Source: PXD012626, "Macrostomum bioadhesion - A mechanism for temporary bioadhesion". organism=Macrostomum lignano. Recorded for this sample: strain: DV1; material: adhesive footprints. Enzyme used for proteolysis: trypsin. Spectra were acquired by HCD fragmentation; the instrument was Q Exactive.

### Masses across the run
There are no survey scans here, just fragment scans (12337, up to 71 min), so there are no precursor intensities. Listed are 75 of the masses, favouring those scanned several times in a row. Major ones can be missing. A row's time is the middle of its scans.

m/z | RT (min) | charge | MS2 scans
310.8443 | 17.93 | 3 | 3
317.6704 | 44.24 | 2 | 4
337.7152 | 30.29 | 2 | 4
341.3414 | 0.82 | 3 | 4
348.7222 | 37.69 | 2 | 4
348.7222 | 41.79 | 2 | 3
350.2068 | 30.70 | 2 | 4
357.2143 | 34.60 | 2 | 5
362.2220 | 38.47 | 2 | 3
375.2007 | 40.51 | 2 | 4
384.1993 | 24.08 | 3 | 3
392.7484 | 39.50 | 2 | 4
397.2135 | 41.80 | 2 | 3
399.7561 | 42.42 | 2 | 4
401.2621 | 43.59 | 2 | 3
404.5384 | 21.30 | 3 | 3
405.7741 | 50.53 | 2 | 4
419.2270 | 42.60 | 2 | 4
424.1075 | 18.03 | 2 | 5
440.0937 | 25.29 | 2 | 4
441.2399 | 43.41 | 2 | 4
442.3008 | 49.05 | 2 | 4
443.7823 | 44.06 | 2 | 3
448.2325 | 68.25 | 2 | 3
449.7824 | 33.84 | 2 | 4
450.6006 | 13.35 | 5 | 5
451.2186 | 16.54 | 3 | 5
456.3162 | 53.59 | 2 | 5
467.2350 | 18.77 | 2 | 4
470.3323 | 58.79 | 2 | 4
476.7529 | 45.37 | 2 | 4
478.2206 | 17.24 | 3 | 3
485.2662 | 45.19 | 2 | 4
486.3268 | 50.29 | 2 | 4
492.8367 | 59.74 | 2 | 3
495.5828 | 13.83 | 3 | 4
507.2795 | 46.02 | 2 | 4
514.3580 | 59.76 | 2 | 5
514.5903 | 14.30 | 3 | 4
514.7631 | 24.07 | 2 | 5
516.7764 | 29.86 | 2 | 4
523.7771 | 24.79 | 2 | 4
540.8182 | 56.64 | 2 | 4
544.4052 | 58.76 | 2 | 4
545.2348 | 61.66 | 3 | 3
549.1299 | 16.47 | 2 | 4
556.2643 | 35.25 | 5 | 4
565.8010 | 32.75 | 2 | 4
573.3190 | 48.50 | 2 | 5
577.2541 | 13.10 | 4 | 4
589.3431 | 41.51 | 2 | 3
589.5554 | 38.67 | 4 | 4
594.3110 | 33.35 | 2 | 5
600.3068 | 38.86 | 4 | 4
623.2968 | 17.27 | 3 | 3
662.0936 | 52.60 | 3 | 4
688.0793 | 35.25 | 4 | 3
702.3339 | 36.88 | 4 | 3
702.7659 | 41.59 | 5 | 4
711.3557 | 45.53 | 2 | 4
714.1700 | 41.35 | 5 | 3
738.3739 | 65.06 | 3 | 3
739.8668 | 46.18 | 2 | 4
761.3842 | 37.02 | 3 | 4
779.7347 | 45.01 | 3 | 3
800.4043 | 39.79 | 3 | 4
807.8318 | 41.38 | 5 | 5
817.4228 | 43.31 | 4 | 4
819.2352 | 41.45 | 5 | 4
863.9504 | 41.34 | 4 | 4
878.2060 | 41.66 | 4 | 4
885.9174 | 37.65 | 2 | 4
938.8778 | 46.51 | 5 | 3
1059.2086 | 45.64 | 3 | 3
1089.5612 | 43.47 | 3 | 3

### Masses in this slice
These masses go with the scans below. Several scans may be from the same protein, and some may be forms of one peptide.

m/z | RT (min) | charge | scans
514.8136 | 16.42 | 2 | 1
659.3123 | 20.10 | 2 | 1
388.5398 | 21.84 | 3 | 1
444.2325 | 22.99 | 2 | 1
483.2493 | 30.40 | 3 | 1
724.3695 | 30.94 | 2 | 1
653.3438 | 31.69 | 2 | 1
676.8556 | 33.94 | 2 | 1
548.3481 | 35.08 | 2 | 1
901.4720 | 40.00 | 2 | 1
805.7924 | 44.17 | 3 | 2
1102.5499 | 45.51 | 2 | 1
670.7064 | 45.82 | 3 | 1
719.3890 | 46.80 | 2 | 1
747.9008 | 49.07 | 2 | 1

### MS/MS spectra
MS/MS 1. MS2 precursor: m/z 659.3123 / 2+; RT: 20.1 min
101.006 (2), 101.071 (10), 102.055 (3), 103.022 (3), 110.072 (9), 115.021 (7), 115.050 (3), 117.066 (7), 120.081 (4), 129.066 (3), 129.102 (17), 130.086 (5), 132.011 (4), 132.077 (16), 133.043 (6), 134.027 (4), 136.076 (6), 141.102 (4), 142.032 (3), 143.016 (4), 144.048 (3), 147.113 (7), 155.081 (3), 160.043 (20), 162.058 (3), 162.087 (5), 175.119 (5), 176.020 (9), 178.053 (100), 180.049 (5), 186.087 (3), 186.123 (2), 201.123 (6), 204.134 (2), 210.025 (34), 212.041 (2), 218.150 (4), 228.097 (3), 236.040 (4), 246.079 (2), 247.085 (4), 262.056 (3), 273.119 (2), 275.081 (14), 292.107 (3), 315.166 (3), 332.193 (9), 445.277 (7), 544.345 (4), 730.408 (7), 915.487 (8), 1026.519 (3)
Candidate: NC[Carbamidomethyl]QGQGEVINAK [near certain, 99%]
Protein: DnaJ homolog subfamily A member 1 (BOX15_Mlig009083g1, A0A267FJQ0)
Ions assigned: y1 (147.11); y2 (218.15); y3 (332.19); y4 (445.28); y5 (544.35); y7 (730.41); y9 (915.49); b2 (275.08); y1-H2O (129.10); y1-NH3 (130.09); y2-NH3 (201.12); y3-NH3 (315.17); y10-NH3 (1026.52); a2 (247.09); imm(Q) (101.07); imm(E) (102.06); imm(C(cam)) (133.04)

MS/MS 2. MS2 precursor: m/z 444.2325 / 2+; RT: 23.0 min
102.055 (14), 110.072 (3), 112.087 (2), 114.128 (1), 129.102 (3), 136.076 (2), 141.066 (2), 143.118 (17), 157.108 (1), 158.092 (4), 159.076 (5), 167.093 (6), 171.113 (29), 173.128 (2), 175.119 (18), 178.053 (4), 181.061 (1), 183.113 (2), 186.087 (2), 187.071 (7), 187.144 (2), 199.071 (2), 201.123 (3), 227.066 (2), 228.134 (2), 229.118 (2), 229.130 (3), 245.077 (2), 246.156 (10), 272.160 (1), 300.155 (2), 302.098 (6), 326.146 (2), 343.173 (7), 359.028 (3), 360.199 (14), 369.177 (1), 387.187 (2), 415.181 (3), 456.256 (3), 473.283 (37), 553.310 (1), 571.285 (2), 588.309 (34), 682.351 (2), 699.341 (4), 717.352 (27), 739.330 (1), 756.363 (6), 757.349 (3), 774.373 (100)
Candidate: LGEDLNAR [near certain, 99%]
Protein: Uncharacterized protein (BOX15_Mlig032370g3, A0A267GBY9)
Ions assigned: y1 (175.12); y2 (246.16); y3 (360.20); y4 (473.28); y5 (588.31); y6 (717.35); y7 (774.37); b2 (171.11); b3 (300.16); b4 (415.18); y1-H2O (157.11); y1-NH3 (158.09); y2-NH3 (229.13); y3-NH3 (343.17); y4-NH3 (456.26); y5-NH3 (571.29); y6-H2O (699.34); y7-H2O (756.36); y7-NH3 (757.35); a2 (143.12); a3 (272.16); a4 (387.19); int. GE-CO (159.08); int. NA (186.09); int. GE (187.07); int. DL-CO (201.12); int. ED-H2O (227.07); int. LN (228.13); int. DL (229.12); int. ED (245.08); int. GED (302.10); imm(E) (102.06); imm(R-NH3) (112.09)

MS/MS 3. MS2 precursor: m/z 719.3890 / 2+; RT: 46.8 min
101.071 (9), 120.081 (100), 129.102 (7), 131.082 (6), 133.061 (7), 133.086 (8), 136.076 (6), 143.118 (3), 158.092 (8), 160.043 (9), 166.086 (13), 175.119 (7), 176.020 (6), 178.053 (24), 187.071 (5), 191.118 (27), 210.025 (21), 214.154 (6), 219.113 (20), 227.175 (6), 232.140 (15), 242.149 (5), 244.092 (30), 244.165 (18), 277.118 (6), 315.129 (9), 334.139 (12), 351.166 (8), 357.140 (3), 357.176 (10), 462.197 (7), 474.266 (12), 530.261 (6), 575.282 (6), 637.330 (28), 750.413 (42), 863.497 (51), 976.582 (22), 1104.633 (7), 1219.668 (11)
Candidate: FADQLIIYLEGR [near certain, 99%]
Protein: Uncharacterized protein (BOX15_Mlig025564g2, A0A267E9E5)
Ions assigned: y1 (175.12); y2 (232.14); y4 (474.27); y5 (637.33); y6 (750.41); y7 (863.50); y8 (976.58); y9 (1104.63); y10 (1219.67); b2 (219.11); b3 (334.14); b4 (462.20); b5 (575.28); y1-NH3 (158.09); a2 (191.12); int. AD (187.07); int. QL-CO (214.15); int. LI (227.18); int. QL (242.15); int. DQ (244.09); int. ADQ (315.13); int. DQL (357.18); imm(Q) (101.07); imm(F) (120.08); imm(Y) (136.08)

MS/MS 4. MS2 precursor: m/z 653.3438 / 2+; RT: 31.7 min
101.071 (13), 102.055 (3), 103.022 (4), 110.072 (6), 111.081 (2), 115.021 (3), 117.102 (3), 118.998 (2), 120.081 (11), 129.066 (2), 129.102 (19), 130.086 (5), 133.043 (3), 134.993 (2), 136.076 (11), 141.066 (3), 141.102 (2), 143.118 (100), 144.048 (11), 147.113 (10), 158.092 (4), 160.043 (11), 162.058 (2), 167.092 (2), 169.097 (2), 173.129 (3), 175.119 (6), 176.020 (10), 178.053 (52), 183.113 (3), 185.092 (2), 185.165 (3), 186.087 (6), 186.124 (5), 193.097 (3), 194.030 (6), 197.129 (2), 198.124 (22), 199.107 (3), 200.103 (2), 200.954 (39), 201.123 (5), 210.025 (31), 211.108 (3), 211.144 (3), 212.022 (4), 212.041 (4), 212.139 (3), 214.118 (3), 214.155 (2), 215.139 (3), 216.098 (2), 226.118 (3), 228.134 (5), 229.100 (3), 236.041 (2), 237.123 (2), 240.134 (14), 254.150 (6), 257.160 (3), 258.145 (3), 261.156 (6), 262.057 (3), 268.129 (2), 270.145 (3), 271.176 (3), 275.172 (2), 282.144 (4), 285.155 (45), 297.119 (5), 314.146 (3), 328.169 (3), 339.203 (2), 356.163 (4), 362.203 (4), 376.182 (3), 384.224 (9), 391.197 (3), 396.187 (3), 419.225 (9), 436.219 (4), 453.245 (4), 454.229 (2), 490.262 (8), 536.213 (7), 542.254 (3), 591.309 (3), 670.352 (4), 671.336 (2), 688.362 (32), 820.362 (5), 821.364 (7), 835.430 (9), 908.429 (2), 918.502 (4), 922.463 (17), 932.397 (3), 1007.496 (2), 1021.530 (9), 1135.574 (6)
Candidate: [Carbamidomethyl]-INVSFPTAGSQK [very likely, 85%]
Protein: Small ribosomal subunit protein eS6 (BOX15_Mlig027410g1, A0A267EI14)
Ions assigned: y1 (147.11); y2 (275.17); y3 (362.20); y4 (419.23); y5 (490.26); y6 (591.31); y7 (688.36); y8 (835.43); y9 (922.46); y10 (1021.53); y11 (1135.57); b2 (285.16); b3 (384.22); y1-H2O (129.10); y1-NH3 (130.09); y2-NH3 (258.15); y7-H2O (670.35); y7-NH3 (671.34); b2-NH3 (268.13); b4-H2O (453.25); b4-NH3 (454.23); a1 (143.12); a2 (257.16); int. AGS (216.10); int. PTA (270.15); int. PTAGSQ (542.25); imm(Q) (101.07); imm(F) (120.08)

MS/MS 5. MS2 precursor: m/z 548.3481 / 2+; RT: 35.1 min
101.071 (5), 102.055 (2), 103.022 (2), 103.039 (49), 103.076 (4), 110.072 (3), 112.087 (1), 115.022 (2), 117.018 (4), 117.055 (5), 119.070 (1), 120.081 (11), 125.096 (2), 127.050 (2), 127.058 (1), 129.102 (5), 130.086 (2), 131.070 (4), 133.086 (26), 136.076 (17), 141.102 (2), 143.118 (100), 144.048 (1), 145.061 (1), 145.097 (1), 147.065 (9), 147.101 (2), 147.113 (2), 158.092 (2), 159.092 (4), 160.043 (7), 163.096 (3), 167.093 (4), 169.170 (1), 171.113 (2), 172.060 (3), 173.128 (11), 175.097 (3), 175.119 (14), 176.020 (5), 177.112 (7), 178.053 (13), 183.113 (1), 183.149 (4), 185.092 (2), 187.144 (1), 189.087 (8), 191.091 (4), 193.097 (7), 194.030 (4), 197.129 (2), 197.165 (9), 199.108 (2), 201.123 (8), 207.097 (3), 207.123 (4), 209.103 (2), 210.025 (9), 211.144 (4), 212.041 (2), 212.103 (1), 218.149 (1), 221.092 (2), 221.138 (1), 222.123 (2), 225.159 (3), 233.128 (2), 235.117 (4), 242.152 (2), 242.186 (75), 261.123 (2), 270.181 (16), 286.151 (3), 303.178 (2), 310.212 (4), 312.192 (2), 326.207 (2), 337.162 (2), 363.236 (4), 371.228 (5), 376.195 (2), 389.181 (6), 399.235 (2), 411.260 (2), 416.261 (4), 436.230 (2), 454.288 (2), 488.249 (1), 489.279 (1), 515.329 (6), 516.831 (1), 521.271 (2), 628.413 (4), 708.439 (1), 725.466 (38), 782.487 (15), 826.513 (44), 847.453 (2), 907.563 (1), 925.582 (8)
Candidate: [Carbamidomethyl]-LVTPIVLQR [very likely, 85%]
Protein: Small ribosomal subunit protein eS6 (BOX15_Mlig027410g1, A0A267EI14)
Ions assigned: y1 (175.12); y2 (303.18); y3 (416.26); y4 (515.33); y5 (628.41); y6 (725.47); y6(2+) (363.24); y7 (826.51); y8 (925.58); b1 (171.11); b2 (270.18); b3 (371.23); y1-NH3 (158.09); y2-NH3 (286.15); y3-NH3 (399.24); y6-NH3 (708.44); y8-H2O (907.56); y8-H2O(2+) (454.29); a1 (143.12); a2 (242.19); int. VT-CO (173.13); int. VT-H2O (183.11); int. PI-CO (183.15); int. TP (199.11); int. VT (201.12); int. PI (211.14); int. LQ (242.15); int. PIV (310.21); int. TPI (312.19); int. VTPI (411.26); imm(Q) (101.07); imm(R-NH3) (112.09)

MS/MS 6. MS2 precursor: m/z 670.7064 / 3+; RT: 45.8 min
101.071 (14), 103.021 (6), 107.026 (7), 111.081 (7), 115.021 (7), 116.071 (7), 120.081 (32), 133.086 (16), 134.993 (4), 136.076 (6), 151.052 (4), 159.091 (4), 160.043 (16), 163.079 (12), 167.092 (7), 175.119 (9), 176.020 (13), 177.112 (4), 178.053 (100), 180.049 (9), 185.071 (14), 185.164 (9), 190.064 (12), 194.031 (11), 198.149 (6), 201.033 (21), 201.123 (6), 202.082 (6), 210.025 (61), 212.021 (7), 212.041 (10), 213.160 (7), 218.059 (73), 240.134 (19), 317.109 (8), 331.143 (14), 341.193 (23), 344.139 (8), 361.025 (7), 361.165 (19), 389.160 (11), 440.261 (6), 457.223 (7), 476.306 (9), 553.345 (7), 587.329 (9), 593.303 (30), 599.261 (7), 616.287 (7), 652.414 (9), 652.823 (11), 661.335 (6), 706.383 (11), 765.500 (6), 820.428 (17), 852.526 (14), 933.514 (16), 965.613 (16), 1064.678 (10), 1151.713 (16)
Candidate: GC[Carbamidomethyl]IVDSNLSVLSLVIVH[Carbamidomethyl]K [likely, 75%]
Protein: Small ribosomal subunit protein eS6 (BOX15_Mlig027410g1, A0A267EI14), if the peptide is right
Ions assigned: y2 (341.19); y3 (440.26); y4 (553.35); y5 (652.41); y6 (765.50); y7 (852.53); y8 (965.61); y9 (1064.68); y10 (1151.71); b2 (218.06); b3 (331.14); a2 (190.06); int. DSN (317.11)

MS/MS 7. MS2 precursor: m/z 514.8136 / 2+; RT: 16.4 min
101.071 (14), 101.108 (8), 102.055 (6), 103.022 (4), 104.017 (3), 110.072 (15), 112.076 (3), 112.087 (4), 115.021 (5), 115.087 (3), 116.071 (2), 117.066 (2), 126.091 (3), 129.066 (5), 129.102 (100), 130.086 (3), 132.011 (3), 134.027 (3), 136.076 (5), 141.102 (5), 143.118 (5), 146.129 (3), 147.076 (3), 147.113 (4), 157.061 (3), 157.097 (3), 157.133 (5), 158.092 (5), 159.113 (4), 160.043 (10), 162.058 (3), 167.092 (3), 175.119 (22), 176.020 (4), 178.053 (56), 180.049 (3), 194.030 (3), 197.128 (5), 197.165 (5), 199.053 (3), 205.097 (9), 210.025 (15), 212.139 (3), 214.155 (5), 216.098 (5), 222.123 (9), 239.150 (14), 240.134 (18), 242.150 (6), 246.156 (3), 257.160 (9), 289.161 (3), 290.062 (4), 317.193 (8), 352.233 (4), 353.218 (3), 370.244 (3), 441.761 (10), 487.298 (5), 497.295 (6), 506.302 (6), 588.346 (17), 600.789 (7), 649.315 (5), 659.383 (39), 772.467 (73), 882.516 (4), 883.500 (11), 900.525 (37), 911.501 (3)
Candidate: KQIKQQQK [very likely, 85%]
Protein: Chromo domain-containing protein (BOX15_Mlig006785g1, A0A267H248)
Ions assigned: y1 (147.11); y5 (659.38); y6 (772.47); y7 (900.53); b2 (257.16); b3 (370.24); b7 (882.52); b7(2+) (441.76); y1-H2O (129.10); y1-NH3 (130.09); y7-NH3 (883.50); b2-H2O (239.15); b2-NH3 (240.13); b3-H2O (352.23); b3-NH3 (353.22); a1 (101.11); prec-NH3(2+) (506.30); imm(Q) (101.07)

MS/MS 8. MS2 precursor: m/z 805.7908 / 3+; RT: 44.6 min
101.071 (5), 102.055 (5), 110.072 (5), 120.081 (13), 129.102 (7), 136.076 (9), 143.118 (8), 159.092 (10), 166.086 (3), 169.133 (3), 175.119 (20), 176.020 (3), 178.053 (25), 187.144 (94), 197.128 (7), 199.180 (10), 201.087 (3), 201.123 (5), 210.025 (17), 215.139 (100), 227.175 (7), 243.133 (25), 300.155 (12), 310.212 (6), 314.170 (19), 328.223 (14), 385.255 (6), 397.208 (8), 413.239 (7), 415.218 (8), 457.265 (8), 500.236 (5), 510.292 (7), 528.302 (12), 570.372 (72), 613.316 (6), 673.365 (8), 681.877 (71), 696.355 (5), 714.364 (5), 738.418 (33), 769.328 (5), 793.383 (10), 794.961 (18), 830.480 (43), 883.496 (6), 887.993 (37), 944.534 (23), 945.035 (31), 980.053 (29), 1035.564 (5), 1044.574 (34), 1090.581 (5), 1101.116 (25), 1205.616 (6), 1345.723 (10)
Candidate: TLIEALDAIIPPERPTDK[Carbamidomethyl]PLR [very likely, 85%]
Protein: Elongation factor 1-alpha (A0A1I8GGZ6)
Ions assigned: y1 (175.12); y3 (385.26); y4 (570.37); y7 (883.50); y11(2+) (681.88); y12(2+) (738.42); y13(2+) (794.96); y14(2+) (830.48); y15(2+) (887.99); y16(2+) (944.53); y17(2+) (980.05); y18(2+) (1044.57); y19(2+) (1101.12); b2 (215.14); b3 (328.22); b4 (457.27); b5 (528.30); y11-NH3 (1345.72); y11-NH3(2+) (673.37); y18-H2O(2+) (1035.56); b2-H2O (197.13); b3-H2O (310.21); b5-H2O (510.29); a2 (187.14); int. LI-CO (199.18); int. EA (201.09); int. LI (227.18); int. IE (243.13); int. ALD (300.16); int. IEA (314.17); int. LDAI (413.24); imm(E) (102.06); y16(2+) isotope (945.04)

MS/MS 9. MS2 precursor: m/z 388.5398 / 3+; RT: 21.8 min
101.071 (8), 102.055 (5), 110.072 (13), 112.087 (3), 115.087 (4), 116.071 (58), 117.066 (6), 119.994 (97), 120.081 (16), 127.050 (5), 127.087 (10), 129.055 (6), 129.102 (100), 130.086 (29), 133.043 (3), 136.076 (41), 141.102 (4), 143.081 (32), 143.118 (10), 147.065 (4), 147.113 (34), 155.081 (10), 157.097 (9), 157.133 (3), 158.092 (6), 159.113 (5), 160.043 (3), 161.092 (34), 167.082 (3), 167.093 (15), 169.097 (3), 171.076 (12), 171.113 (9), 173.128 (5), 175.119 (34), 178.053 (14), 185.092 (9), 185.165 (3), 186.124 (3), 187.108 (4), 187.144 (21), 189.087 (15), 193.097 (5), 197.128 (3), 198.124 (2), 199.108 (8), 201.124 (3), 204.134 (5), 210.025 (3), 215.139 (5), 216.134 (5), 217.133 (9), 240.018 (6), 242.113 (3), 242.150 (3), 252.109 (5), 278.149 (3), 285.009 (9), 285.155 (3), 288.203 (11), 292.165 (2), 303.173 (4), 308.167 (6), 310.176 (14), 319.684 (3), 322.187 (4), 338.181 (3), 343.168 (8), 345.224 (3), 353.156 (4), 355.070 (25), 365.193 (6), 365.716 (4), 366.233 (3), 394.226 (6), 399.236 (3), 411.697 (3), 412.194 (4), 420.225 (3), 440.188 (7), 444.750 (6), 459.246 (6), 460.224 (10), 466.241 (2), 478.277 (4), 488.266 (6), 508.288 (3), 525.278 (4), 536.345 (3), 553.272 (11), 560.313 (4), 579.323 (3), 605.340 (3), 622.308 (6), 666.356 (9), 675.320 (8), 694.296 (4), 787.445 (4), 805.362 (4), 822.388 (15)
Candidate: STSTGH[Carbamidomethyl]LIYK [very likely, 90%]
Protein: Elongation factor 1-alpha (A0A1I8GGZ6)
Ions assigned: y1 (147.11); y2 (310.18); y4 (536.35); y5(2+) (365.72); y6 (787.45); y6(2+) (394.23); y7(2+) (444.75); y8(2+) (488.27); b2 (189.09); y1-H2O (129.10); y1-NH3 (130.09); y2-H2O (292.17); b2-H2O (171.08); a2 (161.09); int. TGH[Carbamidomethyl] (353.16); int. GH[Carbamidomethyl]L (365.19); int. STGH[Carbamidomethyl] (440.19); int. TGH[Carbamidomethyl]L (466.24); int. GH[Carbamidomethyl]LI (478.28); imm(H) (110.07); imm(Y) (136.08)

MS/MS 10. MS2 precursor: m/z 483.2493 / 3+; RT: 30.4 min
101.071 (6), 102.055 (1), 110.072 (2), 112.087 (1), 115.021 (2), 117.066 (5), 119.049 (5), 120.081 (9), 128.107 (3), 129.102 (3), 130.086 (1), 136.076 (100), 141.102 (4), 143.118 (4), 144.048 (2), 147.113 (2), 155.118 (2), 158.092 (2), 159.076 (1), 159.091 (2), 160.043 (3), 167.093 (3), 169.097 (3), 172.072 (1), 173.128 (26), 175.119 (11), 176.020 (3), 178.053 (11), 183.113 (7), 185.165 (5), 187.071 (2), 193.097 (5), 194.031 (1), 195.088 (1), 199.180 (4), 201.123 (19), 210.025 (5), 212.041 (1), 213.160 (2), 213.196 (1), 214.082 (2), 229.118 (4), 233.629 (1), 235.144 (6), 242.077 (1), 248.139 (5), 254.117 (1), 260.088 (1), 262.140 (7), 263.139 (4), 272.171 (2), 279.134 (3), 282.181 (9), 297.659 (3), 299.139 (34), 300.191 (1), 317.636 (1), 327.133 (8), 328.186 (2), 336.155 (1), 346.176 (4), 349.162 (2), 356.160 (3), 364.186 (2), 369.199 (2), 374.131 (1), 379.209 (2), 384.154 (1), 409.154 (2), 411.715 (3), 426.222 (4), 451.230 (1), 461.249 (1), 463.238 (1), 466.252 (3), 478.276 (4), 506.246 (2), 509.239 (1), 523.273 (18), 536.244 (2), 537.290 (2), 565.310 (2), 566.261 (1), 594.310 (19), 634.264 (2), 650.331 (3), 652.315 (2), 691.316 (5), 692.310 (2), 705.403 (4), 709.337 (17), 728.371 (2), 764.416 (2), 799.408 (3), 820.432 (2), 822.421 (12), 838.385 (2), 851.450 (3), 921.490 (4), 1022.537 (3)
Candidate: YYVTVIDAPGH[Carbamidomethyl]R [very likely, 90%]
Protein: Elongation factor 1-alpha (A0A1I8GGZ6)
Ions assigned: y1 (175.12); y2 (369.20); y3 (426.22); y4 (523.27); y4(2+) (262.14); y5 (594.31); y5(2+) (297.66); y6 (709.34); y7 (822.42); y7(2+) (411.72); y8 (921.49); y8(2+) (461.25); b2 (327.13); y1-NH3 (158.09); y4-NH3 (506.25); y6-NH3 (692.31); b4-H2O (509.24); a2 (299.14); int. AP-CO (141.10); int. DA-CO (159.08); int. AP (169.10); int. VT-CO (173.13); int. VT-H2O (183.11); int. VI-CO (185.17); int. DA (187.07); int. VT (201.12); int. VI (213.16); int. ID (229.12); int. YV-CO (235.14); int. YV (263.14); int. VTV-H2O (282.18); int. VTV (300.19); int. VID (328.19); int. YVT-H2O (346.18); int. PGH[Carbamidomethyl] (349.16); int. YVT (364.19); imm(H) (110.07); imm(R-NH3) (112.09); imm(Y) (136.08)

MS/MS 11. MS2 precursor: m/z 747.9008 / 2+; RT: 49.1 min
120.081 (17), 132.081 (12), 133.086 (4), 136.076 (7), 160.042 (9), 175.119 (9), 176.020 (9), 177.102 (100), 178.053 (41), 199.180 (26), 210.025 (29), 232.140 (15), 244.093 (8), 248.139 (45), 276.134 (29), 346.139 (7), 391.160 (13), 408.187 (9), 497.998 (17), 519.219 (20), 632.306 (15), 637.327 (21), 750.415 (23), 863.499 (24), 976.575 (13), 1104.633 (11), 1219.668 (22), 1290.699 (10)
Compared with scan 3, the neutral mass is about 57.02 Da heavier. Recurring here: scan 3's y1, y2, y5, y6, y7, y8, y9 and y10. Moved by the same mass: that scan's b2 to 276.13, b3 to 391.16, b4 to 519.22, b5 to 632.31.
Candidate: [Carbamidomethyl]-FADQLIIYLEGR [very likely, 85%]
Protein: Uncharacterized protein (BOX15_Mlig025564g2, A0A267E9E5)
Ions assigned: y1 (175.12); y2 (232.14); y5 (637.33); y6 (750.42); y7 (863.50); y8 (976.58); y9 (1104.63); y10 (1219.67); y11 (1290.70); b2 (276.13); b3 (391.16); b4 (519.22); b5 (632.31); a1 (177.10); a2 (248.14); int. DQ (244.09); imm(F) (120.08); imm(Y) (136.08)

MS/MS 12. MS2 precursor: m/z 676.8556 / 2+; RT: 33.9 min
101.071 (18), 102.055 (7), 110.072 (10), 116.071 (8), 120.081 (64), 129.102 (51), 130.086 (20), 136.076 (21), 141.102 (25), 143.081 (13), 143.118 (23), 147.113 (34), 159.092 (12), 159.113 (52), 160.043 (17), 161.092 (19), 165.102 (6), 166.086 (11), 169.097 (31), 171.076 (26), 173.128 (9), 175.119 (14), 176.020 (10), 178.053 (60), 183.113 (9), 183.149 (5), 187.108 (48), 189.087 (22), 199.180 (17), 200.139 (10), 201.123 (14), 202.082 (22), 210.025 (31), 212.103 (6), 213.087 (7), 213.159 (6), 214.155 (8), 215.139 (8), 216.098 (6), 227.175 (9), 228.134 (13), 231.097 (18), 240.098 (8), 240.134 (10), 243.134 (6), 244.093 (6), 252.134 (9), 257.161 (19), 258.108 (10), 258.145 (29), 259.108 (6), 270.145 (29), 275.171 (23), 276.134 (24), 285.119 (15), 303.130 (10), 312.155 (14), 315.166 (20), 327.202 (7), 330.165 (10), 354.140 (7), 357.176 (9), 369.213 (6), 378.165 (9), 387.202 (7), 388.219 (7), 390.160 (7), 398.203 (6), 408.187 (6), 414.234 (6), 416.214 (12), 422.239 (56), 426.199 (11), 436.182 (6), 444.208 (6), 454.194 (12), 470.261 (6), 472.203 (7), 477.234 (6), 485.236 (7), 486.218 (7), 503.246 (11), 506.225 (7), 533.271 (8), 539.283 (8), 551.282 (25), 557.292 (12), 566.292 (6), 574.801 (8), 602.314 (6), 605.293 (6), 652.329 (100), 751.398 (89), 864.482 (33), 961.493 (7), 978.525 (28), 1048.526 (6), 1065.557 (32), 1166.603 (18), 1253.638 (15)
Candidate: VSTSNLVTEFQK [near certain, 99%]
Protein: Uncharacterized protein (BOX15_Mlig025564g2, A0A267E9E5)
Ions assigned: y1 (147.11); y2 (275.17); y3 (422.24); y4 (551.28); y5 (652.33); y6 (751.40); y7 (864.48); y8 (978.53); y9 (1065.56); y10 (1166.60); y11 (1253.64); b2 (187.11); b6 (602.31); y1-H2O (129.10); y1-NH3 (130.09); y2-H2O (257.16); y2-NH3 (258.15); y4-H2O (533.27); y8-NH3 (961.49); y9-NH3 (1048.53); y10-H2O(2+) (574.80); b2-H2O (169.10); b3-H2O (270.15); b4-H2O (357.18); b5-NH3 (472.20); a2 (159.11); int. ST-CO (161.09); int. ST-H2O (171.08); int. VT-CO (173.13); int. VT-H2O (183.11); int. ST (189.09); int. NL-CO (200.14); int. VT (201.12); int. SN (202.08); int. TE-H2O (213.09); int. LV (213.16); int. NL (228.13); int. TE (231.10); int. FQ (276.13); int. TSN-H2O (285.12); int. TSN (303.13); int. VTE-H2O (312.16); int. SNL (315.17); int. NLV (327.20); int. VTE (330.17); int. TEF (378.17); int. STSN (390.16); int. SNLV (414.23); int. TSNL (416.21); int. VTEF (477.23); int. TEFQ (506.23); imm(Q) (101.07); imm(E) (102.06); imm(F) (120.08)

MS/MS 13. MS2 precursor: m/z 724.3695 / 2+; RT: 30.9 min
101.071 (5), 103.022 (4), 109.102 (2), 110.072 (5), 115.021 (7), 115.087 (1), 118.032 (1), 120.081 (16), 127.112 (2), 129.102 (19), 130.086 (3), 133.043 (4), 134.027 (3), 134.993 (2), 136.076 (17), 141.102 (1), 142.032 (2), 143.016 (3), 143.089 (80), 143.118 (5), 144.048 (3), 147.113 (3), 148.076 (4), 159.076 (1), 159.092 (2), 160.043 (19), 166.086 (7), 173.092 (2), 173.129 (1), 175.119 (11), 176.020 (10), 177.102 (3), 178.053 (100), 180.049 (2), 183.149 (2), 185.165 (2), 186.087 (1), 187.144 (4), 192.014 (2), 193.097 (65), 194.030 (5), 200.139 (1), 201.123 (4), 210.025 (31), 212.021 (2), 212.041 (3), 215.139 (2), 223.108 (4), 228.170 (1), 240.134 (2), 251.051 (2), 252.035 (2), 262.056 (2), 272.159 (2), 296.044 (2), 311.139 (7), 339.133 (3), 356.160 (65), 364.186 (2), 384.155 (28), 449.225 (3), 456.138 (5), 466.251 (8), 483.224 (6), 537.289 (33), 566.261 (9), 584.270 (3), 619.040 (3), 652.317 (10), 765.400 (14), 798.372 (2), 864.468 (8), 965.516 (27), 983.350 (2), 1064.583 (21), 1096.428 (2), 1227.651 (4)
Candidate: [Carbamidomethyl]-YYVTVIDAPGHR [very likely, 85%]
Protein: Elongation factor 1-alpha (A0A1I8GGZ6)
Ions assigned: y1 (175.12); y4 (466.25); y5 (537.29); y6 (652.32); y7 (765.40); y8 (864.47); y9 (965.52); y10 (1064.58); y11 (1227.65); b2 (384.16); b3 (483.22); b4 (584.27); y4-NH3 (449.23); b4-H2O (566.26); a1 (193.10); a2 (356.16); int. VT-CO (173.13); int. VT (201.12); int. YVT (364.19); imm(H) (110.07); imm(Y) (136.08)

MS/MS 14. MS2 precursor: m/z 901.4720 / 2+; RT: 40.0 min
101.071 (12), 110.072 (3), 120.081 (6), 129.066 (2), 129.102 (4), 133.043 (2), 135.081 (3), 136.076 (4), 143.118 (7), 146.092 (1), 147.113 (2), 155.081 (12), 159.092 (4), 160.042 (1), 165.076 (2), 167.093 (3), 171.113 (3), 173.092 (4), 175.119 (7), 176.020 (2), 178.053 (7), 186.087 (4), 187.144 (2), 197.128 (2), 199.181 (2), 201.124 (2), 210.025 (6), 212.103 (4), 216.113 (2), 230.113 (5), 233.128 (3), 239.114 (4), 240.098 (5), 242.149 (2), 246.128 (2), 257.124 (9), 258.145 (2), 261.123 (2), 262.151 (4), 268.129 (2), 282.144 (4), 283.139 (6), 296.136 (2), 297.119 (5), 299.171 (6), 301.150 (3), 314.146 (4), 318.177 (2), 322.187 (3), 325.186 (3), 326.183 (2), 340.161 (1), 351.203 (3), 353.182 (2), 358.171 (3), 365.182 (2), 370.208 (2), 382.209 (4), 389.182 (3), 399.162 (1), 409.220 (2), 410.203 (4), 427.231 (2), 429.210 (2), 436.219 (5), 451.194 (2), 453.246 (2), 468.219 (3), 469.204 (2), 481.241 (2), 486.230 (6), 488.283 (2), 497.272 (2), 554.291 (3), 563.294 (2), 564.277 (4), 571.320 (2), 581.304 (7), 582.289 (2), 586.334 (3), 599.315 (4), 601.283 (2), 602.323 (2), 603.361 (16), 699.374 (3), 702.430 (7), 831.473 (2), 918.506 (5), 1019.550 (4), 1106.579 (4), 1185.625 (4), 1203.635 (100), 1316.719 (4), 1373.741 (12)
Candidate: ATQQGLPSTSEVPALFR [near certain, 99%]
Protein: Uncharacterized protein (BOX15_Mlig025564g2, A0A267E9E5)
Ions assigned: y1 (175.12); y2 (322.19); y5 (603.36); y6 (702.43); y7 (831.47); y8 (918.51); y9 (1019.55); y10 (1106.58); y11 (1203.64); y11(2+) (602.32); y12 (1316.72); y13 (1373.74); b2 (173.09); b3 (301.15); b4 (429.21); b5 (486.23); b6 (599.32); y5-NH3 (586.33); y11-H2O (1185.63); b2-H2O (155.08); b3-H2O (283.14); b5-H2O (468.22); b5-NH3 (469.20); b6-H2O (581.30); b6-NH3 (582.29); a6 (571.32); int. GL-CO (143.12); int. GL (171.11); int. QG (186.09); int. VP (197.13); int. TQ-H2O (212.10); int. TQ (230.11); int. QQ (257.12); int. QGL (299.17); int. QQG (314.15); int. TQQ-H2O (340.16); int. TQQ (358.17); int. QQGL (427.23); int. PSTSEV (601.28); imm(Q) (101.07); imm(F) (120.08)

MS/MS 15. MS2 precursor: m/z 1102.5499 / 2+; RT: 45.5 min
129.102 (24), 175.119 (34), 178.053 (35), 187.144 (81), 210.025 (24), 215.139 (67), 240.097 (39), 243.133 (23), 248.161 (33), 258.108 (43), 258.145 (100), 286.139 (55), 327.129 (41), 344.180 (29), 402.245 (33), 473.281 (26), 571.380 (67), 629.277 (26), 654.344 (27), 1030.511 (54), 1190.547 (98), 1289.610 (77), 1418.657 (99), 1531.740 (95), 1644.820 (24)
Candidate: TIEQSLLEVC[Carbamidomethyl]GEEELANLR via the M+1 peak [near certain, 99%]
Protein: Radial spoke head protein 3 homolog (A0A1I8HW35)
Ions assigned: y1 (175.12); y3 (402.25); y4 (473.28); y9 (1030.51); y10 (1190.55); y11 (1289.61); y12 (1418.66); y13 (1531.74); y14 (1644.82); b2 (215.14); b3 (344.18); b6-H2O (654.34); a2 (187.14); int. EQ-H2O (240.10); int. IE (243.13); int. EQ (258.11)

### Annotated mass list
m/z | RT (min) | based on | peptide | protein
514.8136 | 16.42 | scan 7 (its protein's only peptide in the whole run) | KQIKQQQK | Chromo domain-containing protein (A0A267H248) (rests on one peptide)
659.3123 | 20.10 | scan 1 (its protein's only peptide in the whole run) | NC[Carbamidomethyl]QGQGEVINAK | DnaJ homolog subfamily A member 1 (A0A267FJQ0) (rests on one peptide)
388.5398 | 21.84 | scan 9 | STSTGH[Carbamidomethyl]LIYK | Elongation factor 1-alpha (A0A1I8GGZ6)
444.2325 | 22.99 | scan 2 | LGEDLNAR | Uncharacterized protein (A0A267GBY9)
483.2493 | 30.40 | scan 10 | YYVTVIDAPGH[Carbamidomethyl]R | Elongation factor 1-alpha (A0A1I8GGZ6)
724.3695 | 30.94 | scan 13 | [Carbamidomethyl]-YYVTVIDAPGHR | Elongation factor 1-alpha (A0A1I8GGZ6)
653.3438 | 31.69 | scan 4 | [Carbamidomethyl]-INVSFPTAGSQK | Small ribosomal subunit protein eS6 (A0A267EI14)
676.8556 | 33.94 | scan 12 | VSTSNLVTEFQK | Uncharacterized protein (A0A267E9E5)
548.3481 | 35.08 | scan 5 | [Carbamidomethyl]-LVTPIVLQR | Small ribosomal subunit protein eS6 (A0A267EI14)
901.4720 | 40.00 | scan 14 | ATQQGLPSTSEVPALFR | Uncharacterized protein (A0A267E9E5)
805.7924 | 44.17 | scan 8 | TLIEALDAIIPPERPTDK[Carbamidomethyl]PLR | Elongation factor 1-alpha (A0A1I8GGZ6)
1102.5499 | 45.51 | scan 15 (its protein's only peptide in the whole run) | TIEQSLLEVC[Carbamidomethyl]GEEELANLR via the M+1 peak | Radial spoke head protein 3 homolog (A0A1I8HW35) (rests on one peptide)
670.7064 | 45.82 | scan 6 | GC[Carbamidomethyl]IVDSNLSVLSLVIVH[Carbamidomethyl]K (uncertain) | Small ribosomal subunit protein eS6 (A0A267EI14), if the peptide is right
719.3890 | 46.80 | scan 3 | FADQLIIYLEGR | Uncharacterized protein (A0A267E9E5)
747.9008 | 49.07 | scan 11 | [Carbamidomethyl]-FADQLIIYLEGR | Uncharacterized protein (A0A267E9E5)

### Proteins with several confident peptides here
- Scans 3, 11, 12 and 14: 3 peptides of Uncharacterized protein (BOX15_Mlig025564g2, A0A267E9E5). These scans cover residues 53-69, 128-139 and 198-209 of its 214 residues.
- Scans 4 and 5: 2 peptides of Small ribosomal subunit protein eS6 (BOX15_Mlig027410g1, A0A267EI14). These scans cover residues 5-16 and 182-190 of its 246 residues. Scan 6 may belong here too.
- Scans 8, 9, 10 and 13: 3 peptides of Elongation factor 1-alpha (A0A1I8GGZ6). These scans cover residues 22-31, 86-97 and 234-254 of its 961 residues.